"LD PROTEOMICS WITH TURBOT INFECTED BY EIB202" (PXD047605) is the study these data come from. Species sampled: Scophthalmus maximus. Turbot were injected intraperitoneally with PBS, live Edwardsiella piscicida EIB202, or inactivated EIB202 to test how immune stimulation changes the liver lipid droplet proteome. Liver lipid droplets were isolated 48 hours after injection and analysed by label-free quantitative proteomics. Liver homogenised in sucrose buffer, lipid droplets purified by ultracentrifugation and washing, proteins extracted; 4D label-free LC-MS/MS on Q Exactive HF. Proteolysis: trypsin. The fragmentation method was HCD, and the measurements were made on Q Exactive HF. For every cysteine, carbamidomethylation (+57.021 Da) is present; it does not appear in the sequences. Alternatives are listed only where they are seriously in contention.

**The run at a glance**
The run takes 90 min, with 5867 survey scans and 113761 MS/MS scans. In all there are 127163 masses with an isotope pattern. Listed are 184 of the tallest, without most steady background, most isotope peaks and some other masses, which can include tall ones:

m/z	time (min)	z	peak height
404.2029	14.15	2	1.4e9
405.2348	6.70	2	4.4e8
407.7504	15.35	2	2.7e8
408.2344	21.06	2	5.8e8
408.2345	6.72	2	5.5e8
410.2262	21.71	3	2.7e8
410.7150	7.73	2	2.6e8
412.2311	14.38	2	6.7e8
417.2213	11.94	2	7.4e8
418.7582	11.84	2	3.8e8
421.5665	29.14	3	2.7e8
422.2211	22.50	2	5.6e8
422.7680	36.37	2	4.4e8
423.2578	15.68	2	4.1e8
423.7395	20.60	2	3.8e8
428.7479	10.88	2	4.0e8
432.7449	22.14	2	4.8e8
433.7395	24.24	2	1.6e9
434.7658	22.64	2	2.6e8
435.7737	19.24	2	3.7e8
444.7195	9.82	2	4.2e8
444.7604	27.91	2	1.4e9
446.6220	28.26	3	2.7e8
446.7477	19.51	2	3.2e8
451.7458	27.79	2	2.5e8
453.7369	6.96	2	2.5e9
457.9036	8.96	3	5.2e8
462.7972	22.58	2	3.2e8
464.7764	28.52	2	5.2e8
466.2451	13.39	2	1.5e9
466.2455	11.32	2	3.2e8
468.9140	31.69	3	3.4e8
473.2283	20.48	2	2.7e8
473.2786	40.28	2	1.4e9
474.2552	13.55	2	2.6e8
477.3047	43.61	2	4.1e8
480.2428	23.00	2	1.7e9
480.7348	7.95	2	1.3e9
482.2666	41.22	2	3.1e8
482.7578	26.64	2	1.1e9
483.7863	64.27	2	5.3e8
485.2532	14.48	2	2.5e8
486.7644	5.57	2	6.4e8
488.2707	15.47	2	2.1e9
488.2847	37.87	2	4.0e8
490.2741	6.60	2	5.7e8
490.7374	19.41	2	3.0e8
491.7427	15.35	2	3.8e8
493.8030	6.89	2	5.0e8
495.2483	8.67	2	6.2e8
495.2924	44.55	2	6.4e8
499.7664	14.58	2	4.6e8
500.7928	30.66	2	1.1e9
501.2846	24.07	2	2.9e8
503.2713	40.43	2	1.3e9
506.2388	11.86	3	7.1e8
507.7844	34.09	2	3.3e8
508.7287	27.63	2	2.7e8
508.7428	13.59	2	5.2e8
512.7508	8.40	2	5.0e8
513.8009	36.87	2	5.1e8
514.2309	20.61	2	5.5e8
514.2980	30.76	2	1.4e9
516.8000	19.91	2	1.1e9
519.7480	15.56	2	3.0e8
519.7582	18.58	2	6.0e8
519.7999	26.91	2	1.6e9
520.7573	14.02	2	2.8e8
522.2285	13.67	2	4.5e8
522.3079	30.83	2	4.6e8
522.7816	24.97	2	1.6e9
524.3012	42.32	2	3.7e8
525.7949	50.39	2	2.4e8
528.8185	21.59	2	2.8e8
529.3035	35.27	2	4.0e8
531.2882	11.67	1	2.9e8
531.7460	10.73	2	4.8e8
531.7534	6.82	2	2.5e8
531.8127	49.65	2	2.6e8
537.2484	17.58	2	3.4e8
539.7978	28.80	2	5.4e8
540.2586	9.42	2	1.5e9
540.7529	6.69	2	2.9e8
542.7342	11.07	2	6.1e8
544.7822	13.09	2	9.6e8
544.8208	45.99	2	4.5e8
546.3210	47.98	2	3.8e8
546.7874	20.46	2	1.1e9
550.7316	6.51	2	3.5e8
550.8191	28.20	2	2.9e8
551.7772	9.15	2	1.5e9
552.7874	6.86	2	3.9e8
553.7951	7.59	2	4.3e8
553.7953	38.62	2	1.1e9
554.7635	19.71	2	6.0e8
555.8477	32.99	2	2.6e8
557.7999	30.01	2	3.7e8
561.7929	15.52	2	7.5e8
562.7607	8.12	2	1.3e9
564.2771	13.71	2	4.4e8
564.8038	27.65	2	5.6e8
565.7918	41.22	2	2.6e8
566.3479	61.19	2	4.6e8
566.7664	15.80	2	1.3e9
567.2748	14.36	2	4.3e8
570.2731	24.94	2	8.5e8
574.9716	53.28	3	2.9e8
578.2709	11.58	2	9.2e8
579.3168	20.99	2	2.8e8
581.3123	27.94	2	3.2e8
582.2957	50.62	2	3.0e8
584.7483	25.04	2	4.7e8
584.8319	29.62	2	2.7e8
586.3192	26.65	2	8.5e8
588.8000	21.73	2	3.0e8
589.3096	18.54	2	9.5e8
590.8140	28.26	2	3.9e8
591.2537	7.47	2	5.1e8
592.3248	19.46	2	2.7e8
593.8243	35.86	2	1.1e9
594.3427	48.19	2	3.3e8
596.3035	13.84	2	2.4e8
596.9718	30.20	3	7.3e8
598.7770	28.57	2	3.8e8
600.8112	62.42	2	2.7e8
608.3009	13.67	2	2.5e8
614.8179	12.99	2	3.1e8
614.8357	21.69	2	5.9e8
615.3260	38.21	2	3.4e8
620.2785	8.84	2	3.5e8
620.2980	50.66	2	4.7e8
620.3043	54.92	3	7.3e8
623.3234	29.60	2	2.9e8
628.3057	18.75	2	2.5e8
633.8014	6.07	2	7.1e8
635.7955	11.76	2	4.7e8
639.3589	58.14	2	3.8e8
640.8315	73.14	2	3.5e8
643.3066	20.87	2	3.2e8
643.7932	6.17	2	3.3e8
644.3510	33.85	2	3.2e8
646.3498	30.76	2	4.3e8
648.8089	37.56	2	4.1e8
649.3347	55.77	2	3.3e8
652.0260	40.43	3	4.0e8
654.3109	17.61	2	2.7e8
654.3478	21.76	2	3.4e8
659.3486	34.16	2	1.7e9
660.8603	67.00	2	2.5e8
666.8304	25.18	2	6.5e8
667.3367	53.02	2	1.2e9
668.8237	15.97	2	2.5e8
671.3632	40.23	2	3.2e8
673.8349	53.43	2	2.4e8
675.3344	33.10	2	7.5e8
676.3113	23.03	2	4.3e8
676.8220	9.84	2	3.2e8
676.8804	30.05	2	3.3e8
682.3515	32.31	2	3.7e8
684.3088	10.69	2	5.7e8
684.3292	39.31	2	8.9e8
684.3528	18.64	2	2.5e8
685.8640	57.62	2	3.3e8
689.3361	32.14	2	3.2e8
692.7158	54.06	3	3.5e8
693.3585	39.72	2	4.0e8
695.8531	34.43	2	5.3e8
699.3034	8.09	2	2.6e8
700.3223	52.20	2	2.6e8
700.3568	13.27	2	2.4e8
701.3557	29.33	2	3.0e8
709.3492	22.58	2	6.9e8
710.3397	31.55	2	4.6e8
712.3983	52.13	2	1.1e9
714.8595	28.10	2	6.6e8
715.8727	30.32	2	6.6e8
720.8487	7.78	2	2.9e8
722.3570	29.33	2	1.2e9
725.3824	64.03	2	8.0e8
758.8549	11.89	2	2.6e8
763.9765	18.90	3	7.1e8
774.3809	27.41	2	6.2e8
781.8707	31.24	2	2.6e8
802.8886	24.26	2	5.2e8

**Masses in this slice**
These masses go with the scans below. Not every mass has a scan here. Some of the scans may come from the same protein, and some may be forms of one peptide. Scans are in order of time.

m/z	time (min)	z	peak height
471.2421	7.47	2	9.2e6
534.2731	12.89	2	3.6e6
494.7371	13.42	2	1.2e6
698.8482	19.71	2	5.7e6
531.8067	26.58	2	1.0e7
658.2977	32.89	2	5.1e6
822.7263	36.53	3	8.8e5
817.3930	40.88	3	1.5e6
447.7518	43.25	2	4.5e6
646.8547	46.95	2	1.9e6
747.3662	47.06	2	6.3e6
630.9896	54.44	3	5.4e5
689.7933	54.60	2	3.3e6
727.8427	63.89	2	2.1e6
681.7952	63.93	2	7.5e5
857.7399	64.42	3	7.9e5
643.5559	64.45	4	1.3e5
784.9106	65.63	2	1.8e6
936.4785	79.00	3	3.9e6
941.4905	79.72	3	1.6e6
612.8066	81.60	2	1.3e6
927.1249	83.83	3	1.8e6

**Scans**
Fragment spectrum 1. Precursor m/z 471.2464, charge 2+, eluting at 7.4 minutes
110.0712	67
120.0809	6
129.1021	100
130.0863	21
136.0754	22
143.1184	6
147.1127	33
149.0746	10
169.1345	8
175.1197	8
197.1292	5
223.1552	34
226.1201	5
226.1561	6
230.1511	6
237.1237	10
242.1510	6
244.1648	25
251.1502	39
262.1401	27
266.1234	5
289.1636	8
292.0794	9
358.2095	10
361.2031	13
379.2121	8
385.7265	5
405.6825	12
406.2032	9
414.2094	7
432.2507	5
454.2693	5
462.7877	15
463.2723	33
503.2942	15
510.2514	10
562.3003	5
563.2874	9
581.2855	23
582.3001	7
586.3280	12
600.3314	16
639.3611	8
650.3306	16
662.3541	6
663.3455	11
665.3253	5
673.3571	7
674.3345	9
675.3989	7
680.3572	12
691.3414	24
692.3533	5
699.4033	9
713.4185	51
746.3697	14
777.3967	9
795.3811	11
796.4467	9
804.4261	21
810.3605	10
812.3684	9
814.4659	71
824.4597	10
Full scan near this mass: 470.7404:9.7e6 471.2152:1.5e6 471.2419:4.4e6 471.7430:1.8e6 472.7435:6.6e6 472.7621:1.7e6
Hits:
1. HLQMAVDK [very strong]
Protein: Aminopeptidase (LOC118302725, A0A8D3AF39)
Annotation: 110.0712 = imm H | 129.1021 = y1-H2O | 130.0863 = y1-NH3 | 147.1127 = y1 | 223.1552 = a2 | 251.1502 = b2 | 262.1401 = y2 | 361.2031 = y3 | 379.2121 = b3 | 432.2507 = y4 | 510.2514 = b4 | 563.2874 = y5 | 581.2855 = b5 | 662.3541 = b6-H2O | 680.3572 = b6 | 691.3414 = y6 | 795.3811 = b7 | 804.4261 = y7
Looks chimeric with: KTLEINPK, charge 2, m/z 471.78; its peaks: 230.1511 = b2 | 244.1648 = y2 | 358.2095 = y3 | 600.3314 = y5 | 699.4033 = b6 | 713.4185 = y6 | 814.4659 = y7

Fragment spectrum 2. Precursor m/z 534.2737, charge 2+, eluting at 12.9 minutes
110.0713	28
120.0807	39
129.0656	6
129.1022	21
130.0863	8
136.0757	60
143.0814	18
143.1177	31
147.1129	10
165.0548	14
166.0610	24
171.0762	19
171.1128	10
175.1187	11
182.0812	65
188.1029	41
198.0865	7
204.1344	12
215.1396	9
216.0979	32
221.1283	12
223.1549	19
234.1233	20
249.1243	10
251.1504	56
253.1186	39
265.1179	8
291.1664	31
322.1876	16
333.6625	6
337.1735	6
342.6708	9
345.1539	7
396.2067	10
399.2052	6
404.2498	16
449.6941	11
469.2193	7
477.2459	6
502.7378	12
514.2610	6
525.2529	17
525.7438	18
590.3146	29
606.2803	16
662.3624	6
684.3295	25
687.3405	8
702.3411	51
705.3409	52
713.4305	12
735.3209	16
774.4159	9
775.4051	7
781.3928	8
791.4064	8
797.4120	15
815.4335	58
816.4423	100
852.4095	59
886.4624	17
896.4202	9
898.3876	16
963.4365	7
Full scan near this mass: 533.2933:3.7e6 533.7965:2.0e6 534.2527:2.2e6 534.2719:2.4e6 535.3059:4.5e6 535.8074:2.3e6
Hits:
1. KQDAASTIAY [moderate]
Protein: Aminopeptidase (LOC118302725, A0A8D3AF39), if the peptide is right
Annotation: 136.0757 = imm Y | 182.0812 = y1 | 249.1243 = b5-NH3^2 | 253.1186 = y2 | 342.6708 = b7-H2O^2 | 514.2610 = b5 | 684.3295 = b7-H2O | 702.3411 = b7 | 797.4120 = b8-H2O | 815.4335 = b8 | 886.4624 = b9

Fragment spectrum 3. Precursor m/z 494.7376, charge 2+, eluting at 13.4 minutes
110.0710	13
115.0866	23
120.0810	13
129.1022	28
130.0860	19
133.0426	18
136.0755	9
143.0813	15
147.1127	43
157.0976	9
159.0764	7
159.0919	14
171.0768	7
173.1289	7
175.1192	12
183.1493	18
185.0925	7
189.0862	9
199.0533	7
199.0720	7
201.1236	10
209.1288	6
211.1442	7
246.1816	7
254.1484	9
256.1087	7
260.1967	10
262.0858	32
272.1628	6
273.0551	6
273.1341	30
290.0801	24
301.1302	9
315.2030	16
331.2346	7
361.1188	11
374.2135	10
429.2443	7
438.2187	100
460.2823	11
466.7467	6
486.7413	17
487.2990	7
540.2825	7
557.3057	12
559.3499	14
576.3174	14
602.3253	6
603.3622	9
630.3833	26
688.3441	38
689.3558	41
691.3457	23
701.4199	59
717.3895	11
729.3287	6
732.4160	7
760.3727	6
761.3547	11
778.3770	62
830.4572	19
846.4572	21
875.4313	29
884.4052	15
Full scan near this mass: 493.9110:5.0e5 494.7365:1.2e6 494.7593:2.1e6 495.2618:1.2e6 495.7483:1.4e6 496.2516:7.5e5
Hits:
1. NWMQNPAK [very strong]
Protein: Aminopeptidase (LOC118302725, A0A8D3AF39)
Annotation: 129.1022 = y1-H2O | 130.0860 = y1-NH3 | 147.1127 = y1 | 159.0919 = imm W | 201.1236 = y2-NH3 | 273.1341 = a2 | 301.1302 = b2 | 315.2030 = y3 | 429.2443 = y4 | 540.2825 = y5-NH3 | 557.3057 = y5 | 688.3441 = y6

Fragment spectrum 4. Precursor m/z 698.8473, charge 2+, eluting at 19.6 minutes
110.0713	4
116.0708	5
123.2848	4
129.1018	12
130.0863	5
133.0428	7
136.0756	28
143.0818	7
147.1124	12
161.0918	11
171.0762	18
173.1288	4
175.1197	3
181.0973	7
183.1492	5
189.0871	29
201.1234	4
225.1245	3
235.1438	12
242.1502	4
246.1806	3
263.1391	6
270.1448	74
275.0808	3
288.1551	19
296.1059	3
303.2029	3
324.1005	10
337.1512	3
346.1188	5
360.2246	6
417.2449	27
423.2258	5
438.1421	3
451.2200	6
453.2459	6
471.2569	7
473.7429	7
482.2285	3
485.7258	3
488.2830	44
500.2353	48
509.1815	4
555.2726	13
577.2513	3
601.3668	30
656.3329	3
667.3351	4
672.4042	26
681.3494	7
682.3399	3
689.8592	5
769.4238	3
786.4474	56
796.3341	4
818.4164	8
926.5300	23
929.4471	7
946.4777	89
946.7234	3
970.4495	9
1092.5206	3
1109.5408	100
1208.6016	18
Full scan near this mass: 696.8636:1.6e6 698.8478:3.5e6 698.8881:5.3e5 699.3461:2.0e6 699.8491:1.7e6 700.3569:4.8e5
Hits:
1. STVYCNAIAGGGVK [very strong]
Protein: Aminopeptidase (LOC118302725, A0A8D3AF39)
Annotation: 129.1018 = y1-H2O | 130.0863 = y1-NH3 | 133.0428 = imm C(cam) | 136.0756 = imm Y | 147.1124 = y1 | 161.0918 = a2 | 171.0762 = b2-H2O | 173.1288 = internal-TV-CO | 189.0871 = b2 | 201.1234 = internal-TV | 235.1438 = internal-VY-CO | 242.1502 = internal-IAG | 246.1806 = y2 | 263.1391 = internal-VY | 270.1448 = b3-H2O | 275.0808 = internal-CN | 288.1551 = b3 | 296.1059 = internal-YC-CO | 303.2029 = y3 | 324.1005 = internal-YC | 346.1188 = internal-CNA | 360.2246 = y4 | 417.2449 = y5 | 423.2258 = a4 | 438.1421 = internal-YCN | 451.2200 = b4 | 471.2569 = y6-NH3 | 473.7429 = y10^2 | 488.2830 = y6 | 509.1815 = internal-YCNA | 555.2726 = y11^2 | 601.3668 = y7 | 672.4042 = y8 | 769.4238 = y9-NH3 | 786.4474 = y9 | 796.3341 = b7 | 929.4471 = y10-NH3 | 946.4777 = y10 | 1092.5206 = y11-NH3 | 1109.5408 = y11 | 1208.6016 = y12

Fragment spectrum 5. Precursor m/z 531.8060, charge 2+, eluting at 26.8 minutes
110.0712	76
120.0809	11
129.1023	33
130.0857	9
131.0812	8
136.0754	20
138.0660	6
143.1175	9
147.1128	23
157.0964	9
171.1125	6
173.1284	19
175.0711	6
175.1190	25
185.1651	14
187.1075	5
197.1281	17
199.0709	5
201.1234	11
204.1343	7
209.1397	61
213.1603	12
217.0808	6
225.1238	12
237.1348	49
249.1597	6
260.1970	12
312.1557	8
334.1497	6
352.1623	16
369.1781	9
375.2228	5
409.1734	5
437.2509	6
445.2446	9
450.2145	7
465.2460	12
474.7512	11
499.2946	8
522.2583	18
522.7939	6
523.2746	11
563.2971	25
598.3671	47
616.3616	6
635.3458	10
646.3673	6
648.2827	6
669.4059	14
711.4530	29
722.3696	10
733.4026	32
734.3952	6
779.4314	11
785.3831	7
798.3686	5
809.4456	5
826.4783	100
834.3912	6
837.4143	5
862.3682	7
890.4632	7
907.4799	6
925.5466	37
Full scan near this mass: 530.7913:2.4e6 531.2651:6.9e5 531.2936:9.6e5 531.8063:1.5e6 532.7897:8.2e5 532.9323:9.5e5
Hits:
1. HVDIPVINR [very strong]
Protein: Aminopeptidase (LOC118302725, A0A8D3AF39)
Annotation: 110.0712 = imm H | 175.1190 = y1 | 185.1651 = internal-VI-CO | 197.1281 = internal-PV | 209.1397 = a2 | 213.1603 = internal-VI | 237.1348 = b2 | 334.1497 = b3-H2O | 352.1623 = b3 | 437.2509 = a4 | 465.2460 = b4 | 598.3671 = y5 | 711.4530 = y6 | 809.4456 = y7-NH3 | 826.4783 = y7 | 925.5466 = y8

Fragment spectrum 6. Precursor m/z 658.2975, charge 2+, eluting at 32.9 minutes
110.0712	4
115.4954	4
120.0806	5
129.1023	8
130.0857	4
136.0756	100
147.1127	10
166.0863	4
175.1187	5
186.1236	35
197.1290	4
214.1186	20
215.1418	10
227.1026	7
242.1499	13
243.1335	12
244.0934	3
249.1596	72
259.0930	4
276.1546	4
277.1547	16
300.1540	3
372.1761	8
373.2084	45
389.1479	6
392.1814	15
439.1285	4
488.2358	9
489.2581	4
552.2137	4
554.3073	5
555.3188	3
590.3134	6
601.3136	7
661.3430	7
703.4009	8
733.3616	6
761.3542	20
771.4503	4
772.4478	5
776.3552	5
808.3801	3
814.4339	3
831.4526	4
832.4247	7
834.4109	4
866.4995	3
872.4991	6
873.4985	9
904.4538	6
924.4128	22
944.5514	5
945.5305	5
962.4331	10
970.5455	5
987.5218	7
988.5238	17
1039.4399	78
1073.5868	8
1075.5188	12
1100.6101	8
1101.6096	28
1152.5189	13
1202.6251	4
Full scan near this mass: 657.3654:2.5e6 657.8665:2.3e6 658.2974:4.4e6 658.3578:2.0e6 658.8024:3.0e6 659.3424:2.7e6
Hits:
1. YLDYCLDPEK [very strong]
Protein: Aminopeptidase (LOC118302725, A0A8D3AF39)
Annotation: 129.1023 = y1-H2O | 130.0857 = y1-NH3 | 136.0756 = imm Y | 147.1127 = y1 | 227.1026 = internal-PE | 249.1596 = a2 | 276.1546 = y2 | 277.1547 = b2 | 372.1761 = y6-H2O^2 | 373.2084 = y3 | 389.1479 = internal-CLD | 392.1814 = b3 | 439.1285 = internal-DYC | 488.2358 = y4 | 552.2137 = internal-LDYC | 601.3136 = y5 | 761.3542 = y6 | 924.4128 = y7 | 1039.4399 = y8 | 1152.5189 = y9
Looks chimeric with: IEELQLTVNEK, charge 2, m/z 658.36; its peaks: 243.1335 = b2 | 590.3134 = y5 | 703.4009 = y6 | 831.4526 = y7 | 1073.5868 = y9 | 1202.6251 = y10

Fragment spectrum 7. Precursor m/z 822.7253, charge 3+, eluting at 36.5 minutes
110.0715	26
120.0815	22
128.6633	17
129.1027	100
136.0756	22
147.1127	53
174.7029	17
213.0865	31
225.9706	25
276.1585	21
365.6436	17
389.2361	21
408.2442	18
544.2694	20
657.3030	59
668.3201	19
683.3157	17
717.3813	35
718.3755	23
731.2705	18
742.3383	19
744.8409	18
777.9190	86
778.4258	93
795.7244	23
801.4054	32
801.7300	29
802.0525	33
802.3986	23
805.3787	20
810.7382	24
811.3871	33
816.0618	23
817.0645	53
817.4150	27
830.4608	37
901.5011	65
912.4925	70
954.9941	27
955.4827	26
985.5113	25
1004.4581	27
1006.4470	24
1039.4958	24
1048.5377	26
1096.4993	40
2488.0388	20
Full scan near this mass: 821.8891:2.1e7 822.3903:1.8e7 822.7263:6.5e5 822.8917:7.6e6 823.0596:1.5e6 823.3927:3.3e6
Hits:
1. FKEDHPGQFGSSTM(ox)ALEQALEK [strong]
Protein: Aminopeptidase (LOC118302725, A0A8D3AF39)
Annotation: 110.0715 = imm H | 120.0815 = imm F | 129.1027 = y1-H2O | 147.1127 = y1 | 276.1585 = y2 | 389.2361 = y3 | 657.3030 = b5 | 717.3813 = y6 | 811.3871 = b7 | 817.0645 = p-NH3^3 | 830.4608 = y7 | 901.5011 = y8 | 1048.5377 = y9

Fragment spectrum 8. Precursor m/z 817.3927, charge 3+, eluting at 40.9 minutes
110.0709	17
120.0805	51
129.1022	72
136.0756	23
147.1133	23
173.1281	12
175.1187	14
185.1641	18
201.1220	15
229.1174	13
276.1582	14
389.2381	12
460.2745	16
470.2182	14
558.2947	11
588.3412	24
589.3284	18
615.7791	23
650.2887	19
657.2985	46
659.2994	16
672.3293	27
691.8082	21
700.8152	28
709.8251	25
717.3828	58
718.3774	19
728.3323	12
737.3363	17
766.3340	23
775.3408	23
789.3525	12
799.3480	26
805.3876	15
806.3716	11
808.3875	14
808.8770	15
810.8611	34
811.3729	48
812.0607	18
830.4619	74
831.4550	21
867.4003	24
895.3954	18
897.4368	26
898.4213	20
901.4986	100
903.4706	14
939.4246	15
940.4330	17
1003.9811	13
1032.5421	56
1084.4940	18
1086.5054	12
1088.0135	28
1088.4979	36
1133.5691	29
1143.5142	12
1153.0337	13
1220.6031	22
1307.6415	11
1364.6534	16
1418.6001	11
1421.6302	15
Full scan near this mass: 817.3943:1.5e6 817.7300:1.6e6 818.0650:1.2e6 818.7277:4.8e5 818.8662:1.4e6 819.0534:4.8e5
Compared with scan 7, this peptide measures about 16.00 Da lighter. Shared peaks include scan 7's b5, b7, y1, y2, y3, y6, y7 and y8. Shifted by that mass: that scan's y9 to 1032.5421.
Hits:
1. FKEDHPGQFGSSTMALEQALEK [very strong]
Protein: Aminopeptidase (LOC118302725, A0A8D3AF39)
Annotation: 110.0709 = imm H | 120.0805 = imm F | 129.1022 = y1-H2O | 147.1133 = y1 | 276.1582 = y2 | 389.2381 = y3 | 460.2745 = y4 | 470.2182 = b8^2 | 558.2947 = y10-H2O^2 | 588.3412 = y5 | 615.7791 = b11^2 | 650.2887 = b12-H2O^2 | 657.2985 = b5 | 659.2994 = b12^2 | 700.8152 = b13-H2O^2 | 709.8251 = b13^2 | 717.3828 = y6 | 737.3363 = b6-NH3 | 766.3340 = b14-H2O^2 | 775.3408 = b14^2 | 810.8611 = b15^2 | 811.3729 = b7 | 830.4619 = y7 | 867.4003 = b16^2 | 897.4368 = y17^2 | 901.4986 = y8 | 939.4246 = b8 | 940.4330 = b8 isotope | 1032.5421 = y9 | 1086.5054 = b9 | 1088.0135 = b20^2 | 1133.5691 = y10 | 1143.5142 = b10 | 1220.6031 = y11 | 1307.6415 = y12 | 1364.6534 = y13

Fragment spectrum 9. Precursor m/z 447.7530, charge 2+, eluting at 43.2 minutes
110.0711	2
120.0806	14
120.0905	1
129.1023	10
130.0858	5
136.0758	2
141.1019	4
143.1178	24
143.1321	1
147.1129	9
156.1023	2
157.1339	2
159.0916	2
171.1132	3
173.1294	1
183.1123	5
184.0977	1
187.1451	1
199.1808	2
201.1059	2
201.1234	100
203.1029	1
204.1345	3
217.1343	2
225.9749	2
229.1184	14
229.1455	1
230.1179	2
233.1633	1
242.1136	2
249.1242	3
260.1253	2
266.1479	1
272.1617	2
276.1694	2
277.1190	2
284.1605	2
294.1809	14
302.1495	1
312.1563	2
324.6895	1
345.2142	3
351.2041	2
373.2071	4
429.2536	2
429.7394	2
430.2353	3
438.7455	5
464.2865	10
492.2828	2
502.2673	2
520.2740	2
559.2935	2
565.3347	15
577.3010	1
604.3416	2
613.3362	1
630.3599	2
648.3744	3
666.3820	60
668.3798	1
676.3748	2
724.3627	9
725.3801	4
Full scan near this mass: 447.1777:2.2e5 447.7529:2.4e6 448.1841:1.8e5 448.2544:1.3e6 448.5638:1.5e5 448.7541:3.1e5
Hits:
1. DLTTGLFK [strong]
Protein: Aminopeptidase (LOC118302725, A0A8D3AF39)
Annotation: 120.0806 = imm F | 129.1023 = y1-H2O | 130.0858 = y1-NH3 | 143.1178 = internal-GL-CO | 147.1129 = y1 | 171.1132 = internal-GL | 201.1234 = a2 | 203.1029 = internal-TT | 229.1184 = b2 | 242.1136 = internal-TTG-H2O | 260.1253 = internal-TTG | 272.1617 = internal-TGL | 276.1694 = y2-H2O | 294.1809 = y2 | 312.1563 = b3-H2O | 324.6895 = y6-H2O^2 | 373.2071 = internal-LTTG | 438.7455 = p-H2O^2 | 464.2865 = y4 | 565.3347 = y5 | 648.3744 = y6-H2O | 666.3820 = y6

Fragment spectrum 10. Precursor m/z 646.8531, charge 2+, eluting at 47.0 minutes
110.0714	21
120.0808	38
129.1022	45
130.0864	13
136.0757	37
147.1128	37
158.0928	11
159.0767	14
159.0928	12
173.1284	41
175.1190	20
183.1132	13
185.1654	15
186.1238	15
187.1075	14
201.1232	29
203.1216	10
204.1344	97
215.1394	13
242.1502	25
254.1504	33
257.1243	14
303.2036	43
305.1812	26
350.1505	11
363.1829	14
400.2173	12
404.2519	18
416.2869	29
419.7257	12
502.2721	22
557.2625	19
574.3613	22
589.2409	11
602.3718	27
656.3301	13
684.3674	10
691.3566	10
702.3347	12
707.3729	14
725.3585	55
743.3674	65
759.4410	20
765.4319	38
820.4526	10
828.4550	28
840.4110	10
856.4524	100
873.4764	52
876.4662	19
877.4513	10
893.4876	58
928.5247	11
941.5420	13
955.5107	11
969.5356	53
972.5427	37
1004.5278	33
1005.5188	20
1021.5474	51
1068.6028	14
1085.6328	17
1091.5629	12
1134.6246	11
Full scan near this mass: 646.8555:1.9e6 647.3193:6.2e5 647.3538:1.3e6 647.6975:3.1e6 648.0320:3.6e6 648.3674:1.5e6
Hits:
1. ASIQQYWLVGK [very strong]
Protein: Aminopeptidase (LOC118302725, A0A8D3AF39)
Annotation: 129.1022 = y1-H2O | 130.0864 = y1-NH3 | 136.0757 = imm Y | 147.1128 = y1 | 159.0767 = b2 | 159.0928 = imm W | 186.1238 = y2-H2O | 187.1075 = y2-NH3 | 204.1344 = y2 | 254.1504 = b3-H2O | 303.2036 = y3 | 400.2173 = b4 | 416.2869 = y4 | 602.3718 = y5 | 765.4319 = y6 | 876.4662 = y7-NH3 | 893.4876 = y7 | 1004.5278 = y8-NH3 | 1021.5474 = y8 | 1134.6246 = y9
Looks chimeric with: REVGDVSILVNNAGIVTGK, charge 3, m/z 647.70; its peaks: 305.1812 = y3 | 404.2519 = y4 | 743.3674 = b7 | 759.4410 = y8 | 856.4524 = b8 | 873.4764 = y9 | 969.5356 = b9 | 972.5427 = y10 | 1068.6028 = b10 | 1085.6328 = y11

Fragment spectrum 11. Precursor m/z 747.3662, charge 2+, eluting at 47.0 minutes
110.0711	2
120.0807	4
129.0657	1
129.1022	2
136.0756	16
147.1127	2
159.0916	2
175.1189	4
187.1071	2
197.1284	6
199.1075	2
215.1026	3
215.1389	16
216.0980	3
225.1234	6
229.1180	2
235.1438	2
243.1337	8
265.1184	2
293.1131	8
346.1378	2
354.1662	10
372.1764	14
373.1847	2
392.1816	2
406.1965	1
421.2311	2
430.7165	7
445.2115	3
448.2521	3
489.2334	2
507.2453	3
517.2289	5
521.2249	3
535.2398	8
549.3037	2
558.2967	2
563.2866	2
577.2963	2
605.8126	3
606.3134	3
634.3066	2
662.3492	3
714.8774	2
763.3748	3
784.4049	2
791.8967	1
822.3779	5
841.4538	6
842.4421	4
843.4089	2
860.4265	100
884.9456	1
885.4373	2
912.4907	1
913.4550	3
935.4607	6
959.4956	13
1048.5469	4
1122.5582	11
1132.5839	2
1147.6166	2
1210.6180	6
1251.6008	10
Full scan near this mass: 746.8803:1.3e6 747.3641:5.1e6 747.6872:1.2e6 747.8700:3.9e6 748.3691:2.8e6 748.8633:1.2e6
Hits:
1. EIEYVPWETATR [very strong]
Protein: Aminopeptidase (LOC118302725, A0A8D3AF39)
Annotation: 136.0756 = imm Y | 159.0916 = imm W | 175.1189 = y1 | 197.1284 = internal-VP | 215.1389 = a2 | 225.1234 = b2-H2O | 243.1337 = b2 | 265.1184 = internal-EY-CO | 293.1131 = internal-EY | 354.1662 = b3-H2O | 372.1764 = b3 | 373.1847 = y6-H2O^2 | 392.1816 = internal-EYV | 406.1965 = internal-IEY | 430.7165 = y7^2 | 448.2521 = y4 | 489.2334 = internal-EYVP | 507.2453 = a4 | 517.2289 = b4-H2O | 535.2398 = b4 | 577.2963 = y5 | 606.3134 = a5 | 634.3066 = b5 | 763.3748 = y6 | 860.4265 = y7 | 959.4956 = y8 | 1122.5582 = y9 | 1251.6008 = y10

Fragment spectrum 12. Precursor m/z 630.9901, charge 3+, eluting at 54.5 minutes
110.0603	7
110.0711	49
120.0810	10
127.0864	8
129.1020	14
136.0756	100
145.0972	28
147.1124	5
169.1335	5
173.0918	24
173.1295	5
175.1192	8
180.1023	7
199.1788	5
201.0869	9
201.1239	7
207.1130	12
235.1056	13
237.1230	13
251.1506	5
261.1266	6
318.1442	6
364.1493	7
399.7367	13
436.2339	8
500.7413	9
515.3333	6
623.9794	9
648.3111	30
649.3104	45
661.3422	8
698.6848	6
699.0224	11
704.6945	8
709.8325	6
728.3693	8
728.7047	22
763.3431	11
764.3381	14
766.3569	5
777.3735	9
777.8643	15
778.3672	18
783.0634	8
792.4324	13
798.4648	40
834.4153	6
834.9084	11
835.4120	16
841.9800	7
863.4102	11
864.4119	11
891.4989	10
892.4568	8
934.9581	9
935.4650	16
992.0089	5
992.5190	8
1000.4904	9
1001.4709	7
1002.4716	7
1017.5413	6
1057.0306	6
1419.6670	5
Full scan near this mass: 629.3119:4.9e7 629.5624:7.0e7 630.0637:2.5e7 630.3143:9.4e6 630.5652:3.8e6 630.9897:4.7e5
Hits:
1. LM(ox)AALSCTTQPWLLNR [moderate]
Protein: Aminopeptidase (LOC118302725, A0A8D3AF39), if the peptide is right
Annotation: 175.1192 = y1 | 261.1266 = b2 | 399.7367 = y6^2 | 515.3333 = y4 | 763.3431 = b7 | 798.4648 = y6 | 864.4119 = b8

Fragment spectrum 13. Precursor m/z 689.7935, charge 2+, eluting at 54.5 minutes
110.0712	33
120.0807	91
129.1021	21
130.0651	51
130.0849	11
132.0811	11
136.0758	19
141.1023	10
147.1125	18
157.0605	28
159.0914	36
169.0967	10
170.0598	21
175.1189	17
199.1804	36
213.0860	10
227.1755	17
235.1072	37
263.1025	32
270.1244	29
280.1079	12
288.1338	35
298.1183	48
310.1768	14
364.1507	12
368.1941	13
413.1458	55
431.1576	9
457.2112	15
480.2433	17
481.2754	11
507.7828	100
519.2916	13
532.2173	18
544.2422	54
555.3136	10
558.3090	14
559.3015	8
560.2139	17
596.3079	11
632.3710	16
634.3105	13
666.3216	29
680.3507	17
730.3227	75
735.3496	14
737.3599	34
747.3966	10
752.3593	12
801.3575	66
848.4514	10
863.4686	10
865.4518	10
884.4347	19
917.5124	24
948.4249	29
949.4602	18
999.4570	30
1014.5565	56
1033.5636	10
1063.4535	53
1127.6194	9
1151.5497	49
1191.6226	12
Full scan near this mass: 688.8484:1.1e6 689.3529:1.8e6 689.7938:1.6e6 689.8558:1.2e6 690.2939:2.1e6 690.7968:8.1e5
Hits:
1. EWDFAWSM(ox)YK [very strong]
Protein: Aminopeptidase (LOC118302725, A0A8D3AF39)
Annotation: 120.0807 = imm F | 129.1021 = y1-H2O | 130.0849 = y1-NH3 | 136.0758 = imm Y | 147.1125 = y1 | 159.0914 = imm W | 288.1338 = a2 | 298.1183 = b2-H2O | 310.1768 = y2 | 413.1458 = b3-H2O | 431.1576 = b3 | 457.2112 = y3 | 480.2433 = y4-CH4SO | 544.2422 = y4 | 560.2139 = b4-H2O | 666.3216 = y5-CH4SO | 730.3227 = y5 | 737.3599 = y6-CH4SO | 801.3575 = y6 | 884.4347 = y7-CH4SO | 948.4249 = y7 | 999.4570 = y8-CH4SO | 1063.4535 = y8

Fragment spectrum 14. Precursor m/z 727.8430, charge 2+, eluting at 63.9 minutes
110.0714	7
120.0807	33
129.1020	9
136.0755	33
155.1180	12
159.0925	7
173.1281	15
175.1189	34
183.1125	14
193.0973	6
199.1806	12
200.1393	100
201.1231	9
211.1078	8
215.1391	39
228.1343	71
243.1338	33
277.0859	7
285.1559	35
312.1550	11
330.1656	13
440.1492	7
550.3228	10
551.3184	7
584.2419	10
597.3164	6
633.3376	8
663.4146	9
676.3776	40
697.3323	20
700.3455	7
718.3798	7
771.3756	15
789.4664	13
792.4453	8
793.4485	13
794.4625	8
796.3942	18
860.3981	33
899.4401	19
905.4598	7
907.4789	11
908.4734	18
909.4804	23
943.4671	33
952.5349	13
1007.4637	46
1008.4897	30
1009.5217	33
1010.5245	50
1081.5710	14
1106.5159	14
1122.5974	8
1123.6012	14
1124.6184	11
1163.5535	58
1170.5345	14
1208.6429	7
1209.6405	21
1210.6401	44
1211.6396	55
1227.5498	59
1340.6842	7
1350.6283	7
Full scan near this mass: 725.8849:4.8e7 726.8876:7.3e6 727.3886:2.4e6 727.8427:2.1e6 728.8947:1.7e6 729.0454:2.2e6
Hits:
1. NLGYFYLM(ox)FDR [very strong]
Protein: Aminopeptidase (LOC118302725, A0A8D3AF39)
Annotation: 120.0807 = imm F | 136.0755 = imm Y | 175.1189 = y1 | 200.1393 = a2 | 211.1078 = b2-NH3 | 228.1343 = b2 | 285.1559 = b3 | 633.3376 = y5-CH4SO | 697.3323 = y5 | 796.3942 = y6-CH4SO | 860.3981 = y6 | 943.4671 = y7-CH4SO | 1007.4637 = y7 | 1163.5535 = y9-CH4SO | 1170.5345 = y8 | 1227.5498 = y9

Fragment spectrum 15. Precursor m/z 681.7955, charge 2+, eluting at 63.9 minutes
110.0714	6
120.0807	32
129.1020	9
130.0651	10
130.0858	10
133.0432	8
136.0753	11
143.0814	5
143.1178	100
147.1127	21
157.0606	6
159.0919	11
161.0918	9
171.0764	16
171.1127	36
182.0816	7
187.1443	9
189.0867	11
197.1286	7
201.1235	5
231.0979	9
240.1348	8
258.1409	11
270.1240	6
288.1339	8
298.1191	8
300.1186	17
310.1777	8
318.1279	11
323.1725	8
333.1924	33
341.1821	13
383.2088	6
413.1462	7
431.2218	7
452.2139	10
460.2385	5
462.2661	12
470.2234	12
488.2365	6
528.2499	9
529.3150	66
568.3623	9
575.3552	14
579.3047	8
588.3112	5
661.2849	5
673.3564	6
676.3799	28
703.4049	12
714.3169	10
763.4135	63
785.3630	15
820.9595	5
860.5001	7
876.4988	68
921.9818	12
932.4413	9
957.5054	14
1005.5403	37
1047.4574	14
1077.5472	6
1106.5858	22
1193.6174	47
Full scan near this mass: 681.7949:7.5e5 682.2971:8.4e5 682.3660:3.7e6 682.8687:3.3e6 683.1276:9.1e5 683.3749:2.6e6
Relative to scan 13, this peptide measures about 16.00 Da lighter. The peaks in common include scan 13's y1 and y2. Shifted by that mass: that scan's y4 to 528.2499, y5 to 714.3169, y6 to 785.3630, y7 to 932.4413, y8 to 1047.4574.
Hits:
1. EWDFAWSMYK [very strong]
Protein: Aminopeptidase (LOC118302725, A0A8D3AF39)
Annotation: 120.0807 = imm F | 129.1020 = y1-H2O | 130.0858 = y1-NH3 | 136.0753 = imm Y | 147.1127 = y1 | 159.0919 = imm W | 288.1339 = a2 | 298.1191 = b2-H2O | 310.1777 = y2 | 413.1462 = b3-H2O | 528.2499 = y4 | 714.3169 = y5 | 785.3630 = y6 | 932.4413 = y7 | 1047.4574 = y8
Looks chimeric with: GISTELSFPVWK, charge 2, m/z 682.37; its peaks: 171.1127 = b2 | 333.1924 = y2 | 488.2365 = b5 | 529.3150 = y4 | 676.3799 = y5 | 763.4135 = y6 | 876.4988 = y7 | 1005.5403 = y8 | 1106.5858 = y9 | 1193.6174 = y10

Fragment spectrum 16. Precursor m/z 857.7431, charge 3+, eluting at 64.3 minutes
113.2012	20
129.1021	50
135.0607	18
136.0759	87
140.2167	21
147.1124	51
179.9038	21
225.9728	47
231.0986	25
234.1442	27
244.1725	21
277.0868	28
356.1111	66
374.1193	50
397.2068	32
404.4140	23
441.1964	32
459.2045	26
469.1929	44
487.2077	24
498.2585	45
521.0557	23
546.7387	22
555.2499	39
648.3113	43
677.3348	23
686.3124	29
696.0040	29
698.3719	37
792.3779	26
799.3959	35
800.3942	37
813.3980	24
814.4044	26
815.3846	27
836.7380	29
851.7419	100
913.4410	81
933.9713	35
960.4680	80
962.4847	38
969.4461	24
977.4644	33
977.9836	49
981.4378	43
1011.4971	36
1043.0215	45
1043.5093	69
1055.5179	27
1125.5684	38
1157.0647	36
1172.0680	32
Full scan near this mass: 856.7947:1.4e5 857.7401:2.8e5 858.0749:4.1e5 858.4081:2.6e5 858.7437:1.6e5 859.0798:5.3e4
Hits:
1. EEDIMKPEHIM(ox)ELFDSITYSK [strong]
Protein: Aminopeptidase (LOC118302725, A0A8D3AF39)
Annotation: 129.1021 = y1-H2O | 136.0759 = imm Y | 147.1124 = y1 | 231.0986 = a2 | 234.1442 = y2 | 277.0868 = internal-M(ox)E | 356.1111 = b3-H2O | 374.1193 = b3 | 397.2068 = y3 | 469.1929 = b4-H2O | 487.2077 = b4 | 498.2585 = y4 | 546.7387 = b9-NH3^2 | 555.2499 = b9^2 | 698.3719 = y6 | 800.3942 = y13^2 | 813.3980 = y7 | 851.7419 = p-H2O^3 | 913.4410 = y15^2 | 960.4680 = y8 | 1043.0215 = y17^2 | 1157.0647 = y19^2

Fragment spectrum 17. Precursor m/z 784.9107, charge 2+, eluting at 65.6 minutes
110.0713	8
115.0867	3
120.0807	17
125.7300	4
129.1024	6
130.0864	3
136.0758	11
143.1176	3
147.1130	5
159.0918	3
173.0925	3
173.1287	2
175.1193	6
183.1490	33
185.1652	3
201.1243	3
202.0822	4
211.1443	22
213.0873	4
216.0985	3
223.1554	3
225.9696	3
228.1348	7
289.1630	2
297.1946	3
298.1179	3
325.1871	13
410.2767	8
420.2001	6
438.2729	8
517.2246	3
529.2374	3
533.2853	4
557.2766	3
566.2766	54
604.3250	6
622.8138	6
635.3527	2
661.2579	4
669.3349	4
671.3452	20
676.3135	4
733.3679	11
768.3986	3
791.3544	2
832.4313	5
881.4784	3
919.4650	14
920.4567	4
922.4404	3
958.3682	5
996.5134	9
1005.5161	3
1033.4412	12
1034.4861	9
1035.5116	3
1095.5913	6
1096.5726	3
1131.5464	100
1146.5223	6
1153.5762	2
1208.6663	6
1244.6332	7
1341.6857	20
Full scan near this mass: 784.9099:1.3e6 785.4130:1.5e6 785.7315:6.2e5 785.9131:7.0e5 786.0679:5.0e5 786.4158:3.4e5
Hits:
1. GGIPLPDSVEAIMNR [very strong]
Protein: Aminopeptidase (LOC118302725, A0A8D3AF39)
Annotation: 175.1193 = y1 | 183.1490 = internal-IP-CO | 211.1443 = internal-IP | 213.0873 = internal-PD | 228.1348 = b3 | 289.1630 = y2 | 297.1946 = a4 | 325.1871 = b4 | 410.2767 = a5 | 420.2001 = y3 | 438.2729 = b5 | 533.2853 = y4 | 557.2766 = y10-H2O^2 | 566.2766 = y10^2 | 604.3250 = y5 | 622.8138 = y11^2 | 671.3452 = y12^2 | 733.3679 = y6 | 832.4313 = y7 | 919.4650 = y8 | 1034.4861 = y9 | 1131.5464 = y10 | 1244.6332 = y11 | 1341.6857 = y12

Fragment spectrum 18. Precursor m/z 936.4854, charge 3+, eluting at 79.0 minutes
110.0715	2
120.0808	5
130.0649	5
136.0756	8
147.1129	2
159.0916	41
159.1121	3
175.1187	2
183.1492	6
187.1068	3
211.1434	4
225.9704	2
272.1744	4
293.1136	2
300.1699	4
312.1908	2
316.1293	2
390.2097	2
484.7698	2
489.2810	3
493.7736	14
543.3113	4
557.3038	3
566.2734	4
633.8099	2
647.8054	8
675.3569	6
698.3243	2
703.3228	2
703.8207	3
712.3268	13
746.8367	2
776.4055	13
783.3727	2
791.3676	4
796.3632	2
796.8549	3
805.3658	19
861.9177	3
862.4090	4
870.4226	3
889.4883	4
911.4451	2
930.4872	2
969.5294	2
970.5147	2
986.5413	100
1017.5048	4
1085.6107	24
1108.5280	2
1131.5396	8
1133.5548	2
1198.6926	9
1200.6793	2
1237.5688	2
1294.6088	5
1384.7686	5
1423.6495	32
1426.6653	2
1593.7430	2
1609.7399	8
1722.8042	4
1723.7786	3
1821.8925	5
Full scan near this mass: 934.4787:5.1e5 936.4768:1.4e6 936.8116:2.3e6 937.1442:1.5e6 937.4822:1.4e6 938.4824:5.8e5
Hits:
1. SVVDRPSEFNYEWIVPITWVNTR [strong]
Protein: Aminopeptidase (LOC118302725, A0A8D3AF39)
Annotation: 120.0808 = imm F | 136.0756 = imm Y | 159.0916 = imm W | 159.1121 = a2 | 175.1187 = y1 | 183.1492 = internal-PI-CO | 187.1068 = b2 | 211.1434 = internal-PI | 272.1744 = internal-WI-CO | 293.1136 = internal-YE | 300.1699 = internal-WI | 312.1908 = internal-PIT | 316.1293 = internal-EW | 390.2097 = y3 | 484.7698 = y8-H2O^2 | 489.2810 = y4 | 493.7736 = y8^2 | 543.3113 = y9^2 | 557.3038 = b5 | 566.2734 = b10^2 | 647.8054 = b11^2 | 675.3569 = y5 | 703.3228 = b12-H2O^2 | 703.8207 = b12-NH3^2 | 712.3268 = b12^2 | 776.4055 = y6 | 796.3632 = b13-H2O^2 | 796.8549 = b13-NH3^2 | 805.3658 = b13^2 | 861.9177 = b14^2 | 870.4226 = b8 | 889.4883 = y7 | 911.4451 = b15^2 | 986.5413 = y8 | 1017.5048 = b9 | 1085.6107 = y9 | 1131.5396 = b10 | 1198.6926 = y10 | 1294.6088 = b11 | 1384.7686 = y11 | 1423.6495 = b12 | 1609.7399 = b13 | 1722.8042 = b14 | 1821.8925 = b15

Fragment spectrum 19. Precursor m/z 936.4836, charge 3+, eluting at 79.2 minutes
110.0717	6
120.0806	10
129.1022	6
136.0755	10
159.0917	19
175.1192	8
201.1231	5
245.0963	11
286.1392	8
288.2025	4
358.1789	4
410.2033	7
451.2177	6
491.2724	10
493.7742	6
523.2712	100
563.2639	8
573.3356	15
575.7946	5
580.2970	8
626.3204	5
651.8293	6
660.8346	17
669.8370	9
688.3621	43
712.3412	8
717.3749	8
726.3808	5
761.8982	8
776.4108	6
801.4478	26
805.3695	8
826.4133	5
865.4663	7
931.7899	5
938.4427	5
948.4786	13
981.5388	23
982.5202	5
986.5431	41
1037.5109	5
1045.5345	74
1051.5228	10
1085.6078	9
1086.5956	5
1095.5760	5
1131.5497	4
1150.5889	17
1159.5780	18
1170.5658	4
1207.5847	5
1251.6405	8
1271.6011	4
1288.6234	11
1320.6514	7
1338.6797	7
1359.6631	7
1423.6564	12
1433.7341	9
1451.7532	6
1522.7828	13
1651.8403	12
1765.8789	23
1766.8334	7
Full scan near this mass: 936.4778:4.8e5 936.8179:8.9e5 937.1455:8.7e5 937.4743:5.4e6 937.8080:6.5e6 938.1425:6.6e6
The same precursor as scan 18 and at about the same time. The peaks in common include that scan's b12, b12^2, b13^2, y1, y6, y8, y8^2 and y9.
Hits:
1. SVVDRPSEFNYEWIVPITWVNTR [strong]
Protein: Aminopeptidase (LOC118302725, A0A8D3AF39)
Annotation: 120.0806 = imm F | 136.0755 = imm Y | 159.0917 = imm W | 175.1192 = y1 | 493.7742 = y8^2 | 712.3412 = b12^2 | 776.4108 = y6 | 805.3695 = b13^2 | 986.5431 = y8 | 1085.6078 = y9 | 1131.5497 = b10 | 1423.6564 = b12
Looks chimeric with: LGDPAEFAHLVTSLAENPM(ox)INGEVIR, charge 3, m/z 937.14; its peaks: 286.1392 = b3 | 288.2025 = y2 | 573.3356 = y5 | 938.4427 = b9 | 1051.5228 = b10 | 1150.5889 = b11 | 1251.6405 = b12 | 1338.6797 = b13 | 1451.7532 = b14 | 1651.8403 = b16 | 1765.8789 = b17

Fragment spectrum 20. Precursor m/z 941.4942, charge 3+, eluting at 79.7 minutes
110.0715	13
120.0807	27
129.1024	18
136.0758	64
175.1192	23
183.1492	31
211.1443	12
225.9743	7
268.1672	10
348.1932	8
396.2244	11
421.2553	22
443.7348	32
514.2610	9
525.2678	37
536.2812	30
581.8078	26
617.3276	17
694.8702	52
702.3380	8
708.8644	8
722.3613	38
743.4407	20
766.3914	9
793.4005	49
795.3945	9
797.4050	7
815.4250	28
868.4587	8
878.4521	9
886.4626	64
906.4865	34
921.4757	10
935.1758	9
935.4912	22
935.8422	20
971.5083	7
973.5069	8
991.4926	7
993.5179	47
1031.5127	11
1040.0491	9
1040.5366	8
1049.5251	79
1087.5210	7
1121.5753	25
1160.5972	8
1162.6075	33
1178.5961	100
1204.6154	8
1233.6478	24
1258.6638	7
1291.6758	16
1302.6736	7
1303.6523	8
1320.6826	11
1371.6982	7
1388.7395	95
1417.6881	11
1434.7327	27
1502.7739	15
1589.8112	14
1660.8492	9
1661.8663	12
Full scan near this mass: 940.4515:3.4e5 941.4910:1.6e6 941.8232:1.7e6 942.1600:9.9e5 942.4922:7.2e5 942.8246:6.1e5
Hits:
1. KQDAASTIAYIASNPIGQSLAWDFVR [strong]
Protein: Aminopeptidase (LOC118302725, A0A8D3AF39)
Annotation: 120.0807 = b2-H2O^2 | 136.0758 = imm Y | 175.1192 = y1 | 183.1492 = internal-PI-CO | 211.1443 = internal-PI | 268.1672 = internal-PIG | 348.1932 = internal-IAY | 396.2244 = internal-PIGQ | 421.2553 = y3 | 443.7348 = b9^2 | 514.2610 = b5 | 525.2678 = b10^2 | 536.2812 = y4 | 581.8078 = b11^2 | 617.3276 = b12^2 | 694.8702 = y12^2 | 702.3380 = b7 | 708.8644 = b14-H2O^2 | 722.3613 = y5 | 766.3914 = b15^2 | 793.4005 = y6 | 815.4250 = b8 | 868.4587 = b9-H2O | 886.4626 = b9 | 906.4865 = y7 | 935.4912 = p-H2O^3 | 993.5179 = y8 | 1031.5127 = b10-H2O | 1049.5251 = b10 | 1121.5753 = y9 | 1162.6075 = b11 | 1178.5961 = y10 | 1233.6478 = b12 | 1291.6758 = y11 | 1302.6736 = b13-H2O | 1303.6523 = b13-NH3 | 1320.6826 = b13 | 1371.6982 = y12-NH3 | 1388.7395 = y12 | 1417.6881 = b14-NH3 | 1434.7327 = b14 | 1502.7739 = y13 | 1589.8112 = y14 | 1660.8492 = y15 | 1661.8663 = y15 isotope

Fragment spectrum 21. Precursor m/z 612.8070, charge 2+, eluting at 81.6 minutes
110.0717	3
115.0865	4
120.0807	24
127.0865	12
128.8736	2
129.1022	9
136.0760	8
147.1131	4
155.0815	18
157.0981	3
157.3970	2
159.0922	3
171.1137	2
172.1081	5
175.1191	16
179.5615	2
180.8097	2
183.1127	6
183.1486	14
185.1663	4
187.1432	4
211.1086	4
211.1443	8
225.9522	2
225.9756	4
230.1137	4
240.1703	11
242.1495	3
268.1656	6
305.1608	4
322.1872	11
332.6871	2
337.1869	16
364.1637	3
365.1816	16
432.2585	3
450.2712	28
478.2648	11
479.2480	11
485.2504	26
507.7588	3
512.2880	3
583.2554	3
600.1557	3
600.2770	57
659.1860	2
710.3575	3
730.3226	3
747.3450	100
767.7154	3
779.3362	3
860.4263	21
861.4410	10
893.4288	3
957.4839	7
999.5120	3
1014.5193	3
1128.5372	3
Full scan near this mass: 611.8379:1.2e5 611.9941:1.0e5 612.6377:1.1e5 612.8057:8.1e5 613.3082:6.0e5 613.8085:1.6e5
Hits:
1. (pyro)-QVGPLFDYFR [very strong]
Protein: Aminopeptidase (LOC118302725, A0A8D3AF39)
Annotation: 120.0807 = imm F | 127.0865 = internal-GP-CO | 129.1022 = internal-VG-CO | 136.0760 = imm Y | 155.0815 = internal-GP | 157.0981 = internal-VG | 175.1191 = y1 | 183.1127 = a2 | 183.1486 = internal-PL-CO | 211.1086 = b2 | 211.1443 = internal-PL | 268.1656 = internal-GPL | 305.1608 = y2-NH3 | 322.1872 = y2 | 337.1869 = a4 | 365.1816 = b4 | 450.2712 = a5 | 478.2648 = b5 | 479.2480 = y7^2 | 485.2504 = y3 | 507.7588 = y8^2 | 583.2554 = y4-NH3 | 600.2770 = y4 | 730.3226 = y5-NH3 | 747.3450 = y5 | 860.4263 = y6 | 957.4839 = y7

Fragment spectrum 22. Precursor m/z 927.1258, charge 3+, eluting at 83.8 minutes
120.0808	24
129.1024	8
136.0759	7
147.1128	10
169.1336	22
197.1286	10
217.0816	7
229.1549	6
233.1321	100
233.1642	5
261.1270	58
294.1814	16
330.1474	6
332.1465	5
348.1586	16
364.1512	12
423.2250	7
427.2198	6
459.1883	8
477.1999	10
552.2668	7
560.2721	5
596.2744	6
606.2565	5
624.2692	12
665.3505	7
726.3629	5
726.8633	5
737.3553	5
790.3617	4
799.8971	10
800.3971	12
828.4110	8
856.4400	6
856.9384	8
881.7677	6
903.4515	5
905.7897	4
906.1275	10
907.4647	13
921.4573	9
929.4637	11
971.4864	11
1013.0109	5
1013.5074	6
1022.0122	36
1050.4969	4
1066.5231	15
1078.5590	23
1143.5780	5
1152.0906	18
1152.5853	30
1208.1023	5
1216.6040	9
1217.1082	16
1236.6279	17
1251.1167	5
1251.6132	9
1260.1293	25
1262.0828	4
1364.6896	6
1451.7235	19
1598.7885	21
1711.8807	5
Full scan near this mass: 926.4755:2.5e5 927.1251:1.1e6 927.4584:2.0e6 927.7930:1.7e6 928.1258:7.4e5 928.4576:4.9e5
Hits:
1. M(ox)LSEFITETIFSQGLHTYLEEFK [very strong]
Protein: Aminopeptidase (LOC118302725, A0A8D3AF39)
Annotation: 120.0808 = imm F | 129.1024 = y1-H2O | 136.0759 = imm Y | 147.1128 = y1 | 197.1286 = b2-CH4SO | 217.0816 = internal-SE | 233.1321 = a2 | 261.1270 = b2 | 294.1814 = y2 | 330.1474 = b3-H2O | 332.1465 = internal-TET | 348.1586 = b3 | 364.1512 = internal-SEF | 423.2250 = y3 | 459.1883 = b4-H2O | 477.1999 = b4 | 552.2668 = y4 | 560.2721 = b5-CH4SO | 596.2744 = a5 | 606.2565 = b5-H2O | 624.2692 = b5 | 665.3505 = y5 | 726.3629 = y12^2 | 726.8633 = y12^2 isotope | 737.3553 = b6 | 799.8971 = y13^2 | 800.3971 = y13^2 isotope | 828.4110 = y6 | 856.4400 = y14^2 | 856.9384 = y14^2 isotope | 903.4515 = b8-CH4SO | 905.7897 = p-CH4SO^3 | 906.1275 = p-CH4SO^3 isotope | 921.4573 = p-NH3^3 | 929.4637 = y7 | 971.4864 = y16^2 | 1013.0109 = y17-H2O^2 | 1013.5074 = y17-NH3^2 | 1022.0122 = y17^2 | 1066.5231 = y8 | 1078.5590 = y18^2 | 1143.5780 = y19-NH3^2 | 1152.0906 = y19^2 | 1152.5853 = y19^2 isotope | 1208.1023 = y20-NH3^2 | 1216.6040 = y20^2 | 1217.1082 = y20^2 isotope | 1236.6279 = y10 | 1251.1167 = y21-H2O^2 | 1251.6132 = y21-NH3^2 | 1260.1293 = y21^2 | 1364.6896 = y11 | 1451.7235 = y12 | 1598.7885 = y13 | 1711.8807 = y14

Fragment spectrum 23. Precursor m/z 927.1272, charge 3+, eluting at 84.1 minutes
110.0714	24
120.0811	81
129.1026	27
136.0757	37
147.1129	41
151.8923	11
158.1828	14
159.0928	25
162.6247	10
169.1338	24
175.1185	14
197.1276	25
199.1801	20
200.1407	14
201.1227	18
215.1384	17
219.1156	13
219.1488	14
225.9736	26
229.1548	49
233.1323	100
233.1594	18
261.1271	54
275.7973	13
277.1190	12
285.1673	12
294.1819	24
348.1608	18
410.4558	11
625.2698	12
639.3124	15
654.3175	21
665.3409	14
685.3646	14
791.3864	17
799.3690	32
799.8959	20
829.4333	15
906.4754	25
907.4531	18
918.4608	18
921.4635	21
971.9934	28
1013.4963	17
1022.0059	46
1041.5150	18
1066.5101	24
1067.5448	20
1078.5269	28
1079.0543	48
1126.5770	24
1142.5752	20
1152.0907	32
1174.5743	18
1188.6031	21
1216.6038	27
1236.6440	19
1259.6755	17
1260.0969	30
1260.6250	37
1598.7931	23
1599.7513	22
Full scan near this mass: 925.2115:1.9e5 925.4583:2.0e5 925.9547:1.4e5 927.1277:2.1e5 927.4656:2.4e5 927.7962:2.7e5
Same precursor as scan 22 and at about the same time. The peaks in common include that scan's y5, y8, y10, y13, y13^2, y17^2, y19^2 and y20^2.
Hits:
1. M(ox)LSEFITETIFSQGLHTYLEEFK [strong]
Protein: Aminopeptidase (LOC118302725, A0A8D3AF39)
Annotation: 110.0714 = imm H | 120.0811 = imm F | 129.1026 = y1-H2O | 136.0757 = imm Y | 147.1129 = y1 | 197.1276 = b2-CH4SO | 201.1227 = internal-LS | 215.1384 = internal-IT | 233.1323 = a2 | 261.1271 = b2 | 277.1190 = internal-EF | 294.1819 = y2 | 348.1608 = b3 | 665.3409 = y5 | 791.3864 = y13-NH3^2 | 799.8959 = y13^2 | 921.4635 = p-NH3^3 | 1013.4963 = y17-NH3^2 | 1022.0059 = y17^2 | 1066.5101 = y8 | 1152.0907 = y19^2 | 1216.6038 = y20^2 | 1236.6440 = y10 | 1260.0969 = y21^2 | 1598.7931 = y13

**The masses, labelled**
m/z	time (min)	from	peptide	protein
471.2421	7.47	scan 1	HLQMAVDK	Aminopeptidase (A0A8D3AF39)
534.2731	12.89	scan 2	KQDAASTIAY (uncertain)	Aminopeptidase (A0A8D3AF39), if the peptide is right
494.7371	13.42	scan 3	NWMQNPAK	Aminopeptidase (A0A8D3AF39)
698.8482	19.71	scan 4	STVYCNAIAGGGVK	Aminopeptidase (A0A8D3AF39)
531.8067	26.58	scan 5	HVDIPVINR	Aminopeptidase (A0A8D3AF39)
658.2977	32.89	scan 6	YLDYCLDPEK	Aminopeptidase (A0A8D3AF39)
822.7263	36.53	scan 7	FKEDHPGQFGSSTM(ox)ALEQALEK	Aminopeptidase (A0A8D3AF39)
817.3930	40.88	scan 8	FKEDHPGQFGSSTMALEQALEK	Aminopeptidase (A0A8D3AF39)
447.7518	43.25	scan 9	DLTTGLFK	Aminopeptidase (A0A8D3AF39)
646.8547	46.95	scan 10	ASIQQYWLVGK	Aminopeptidase (A0A8D3AF39)
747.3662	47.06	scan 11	EIEYVPWETATR	Aminopeptidase (A0A8D3AF39)
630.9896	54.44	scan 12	LM(ox)AALSCTTQPWLLNR (uncertain)	Aminopeptidase (A0A8D3AF39), if the peptide is right
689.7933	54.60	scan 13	EWDFAWSM(ox)YK	Aminopeptidase (A0A8D3AF39)
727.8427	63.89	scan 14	NLGYFYLM(ox)FDR	Aminopeptidase (A0A8D3AF39)
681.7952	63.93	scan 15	EWDFAWSMYK	Aminopeptidase (A0A8D3AF39)
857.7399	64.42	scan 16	EEDIMKPEHIM(ox)ELFDSITYSK	Aminopeptidase (A0A8D3AF39)
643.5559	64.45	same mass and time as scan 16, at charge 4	EEDIMKPEHIM(ox)ELFDSITYSK	Aminopeptidase (A0A8D3AF39)
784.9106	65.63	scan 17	GGIPLPDSVEAIMNR	Aminopeptidase (A0A8D3AF39)
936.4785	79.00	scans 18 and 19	SVVDRPSEFNYEWIVPITWVNTR	Aminopeptidase (A0A8D3AF39)
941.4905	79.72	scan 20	KQDAASTIAYIASNPIGQSLAWDFVR	Aminopeptidase (A0A8D3AF39)
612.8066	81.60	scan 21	(pyro)-QVGPLFDYFR	Aminopeptidase (A0A8D3AF39)
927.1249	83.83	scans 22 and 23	M(ox)LSEFITETIFSQGLHTYLEEFK	Aminopeptidase (A0A8D3AF39)

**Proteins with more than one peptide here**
- Scans 1, 3, 4, 5, 6, 7, 8, 9, 10, 11, 13, 14, 15, 16, 17, 18, 19, 20, 21, 22 and 23: 17 peptides of Aminopeptidase (LOC118302725, A0A8D3AF39). These scans cover residues 456-476, 483-505, 517-539, 569-602, 647-655, 686-708, 722-731, 767-782, 791-814, 841-850, 853-878 and 918-939 of its 973 residues. Scans 2 and 12 may belong here too.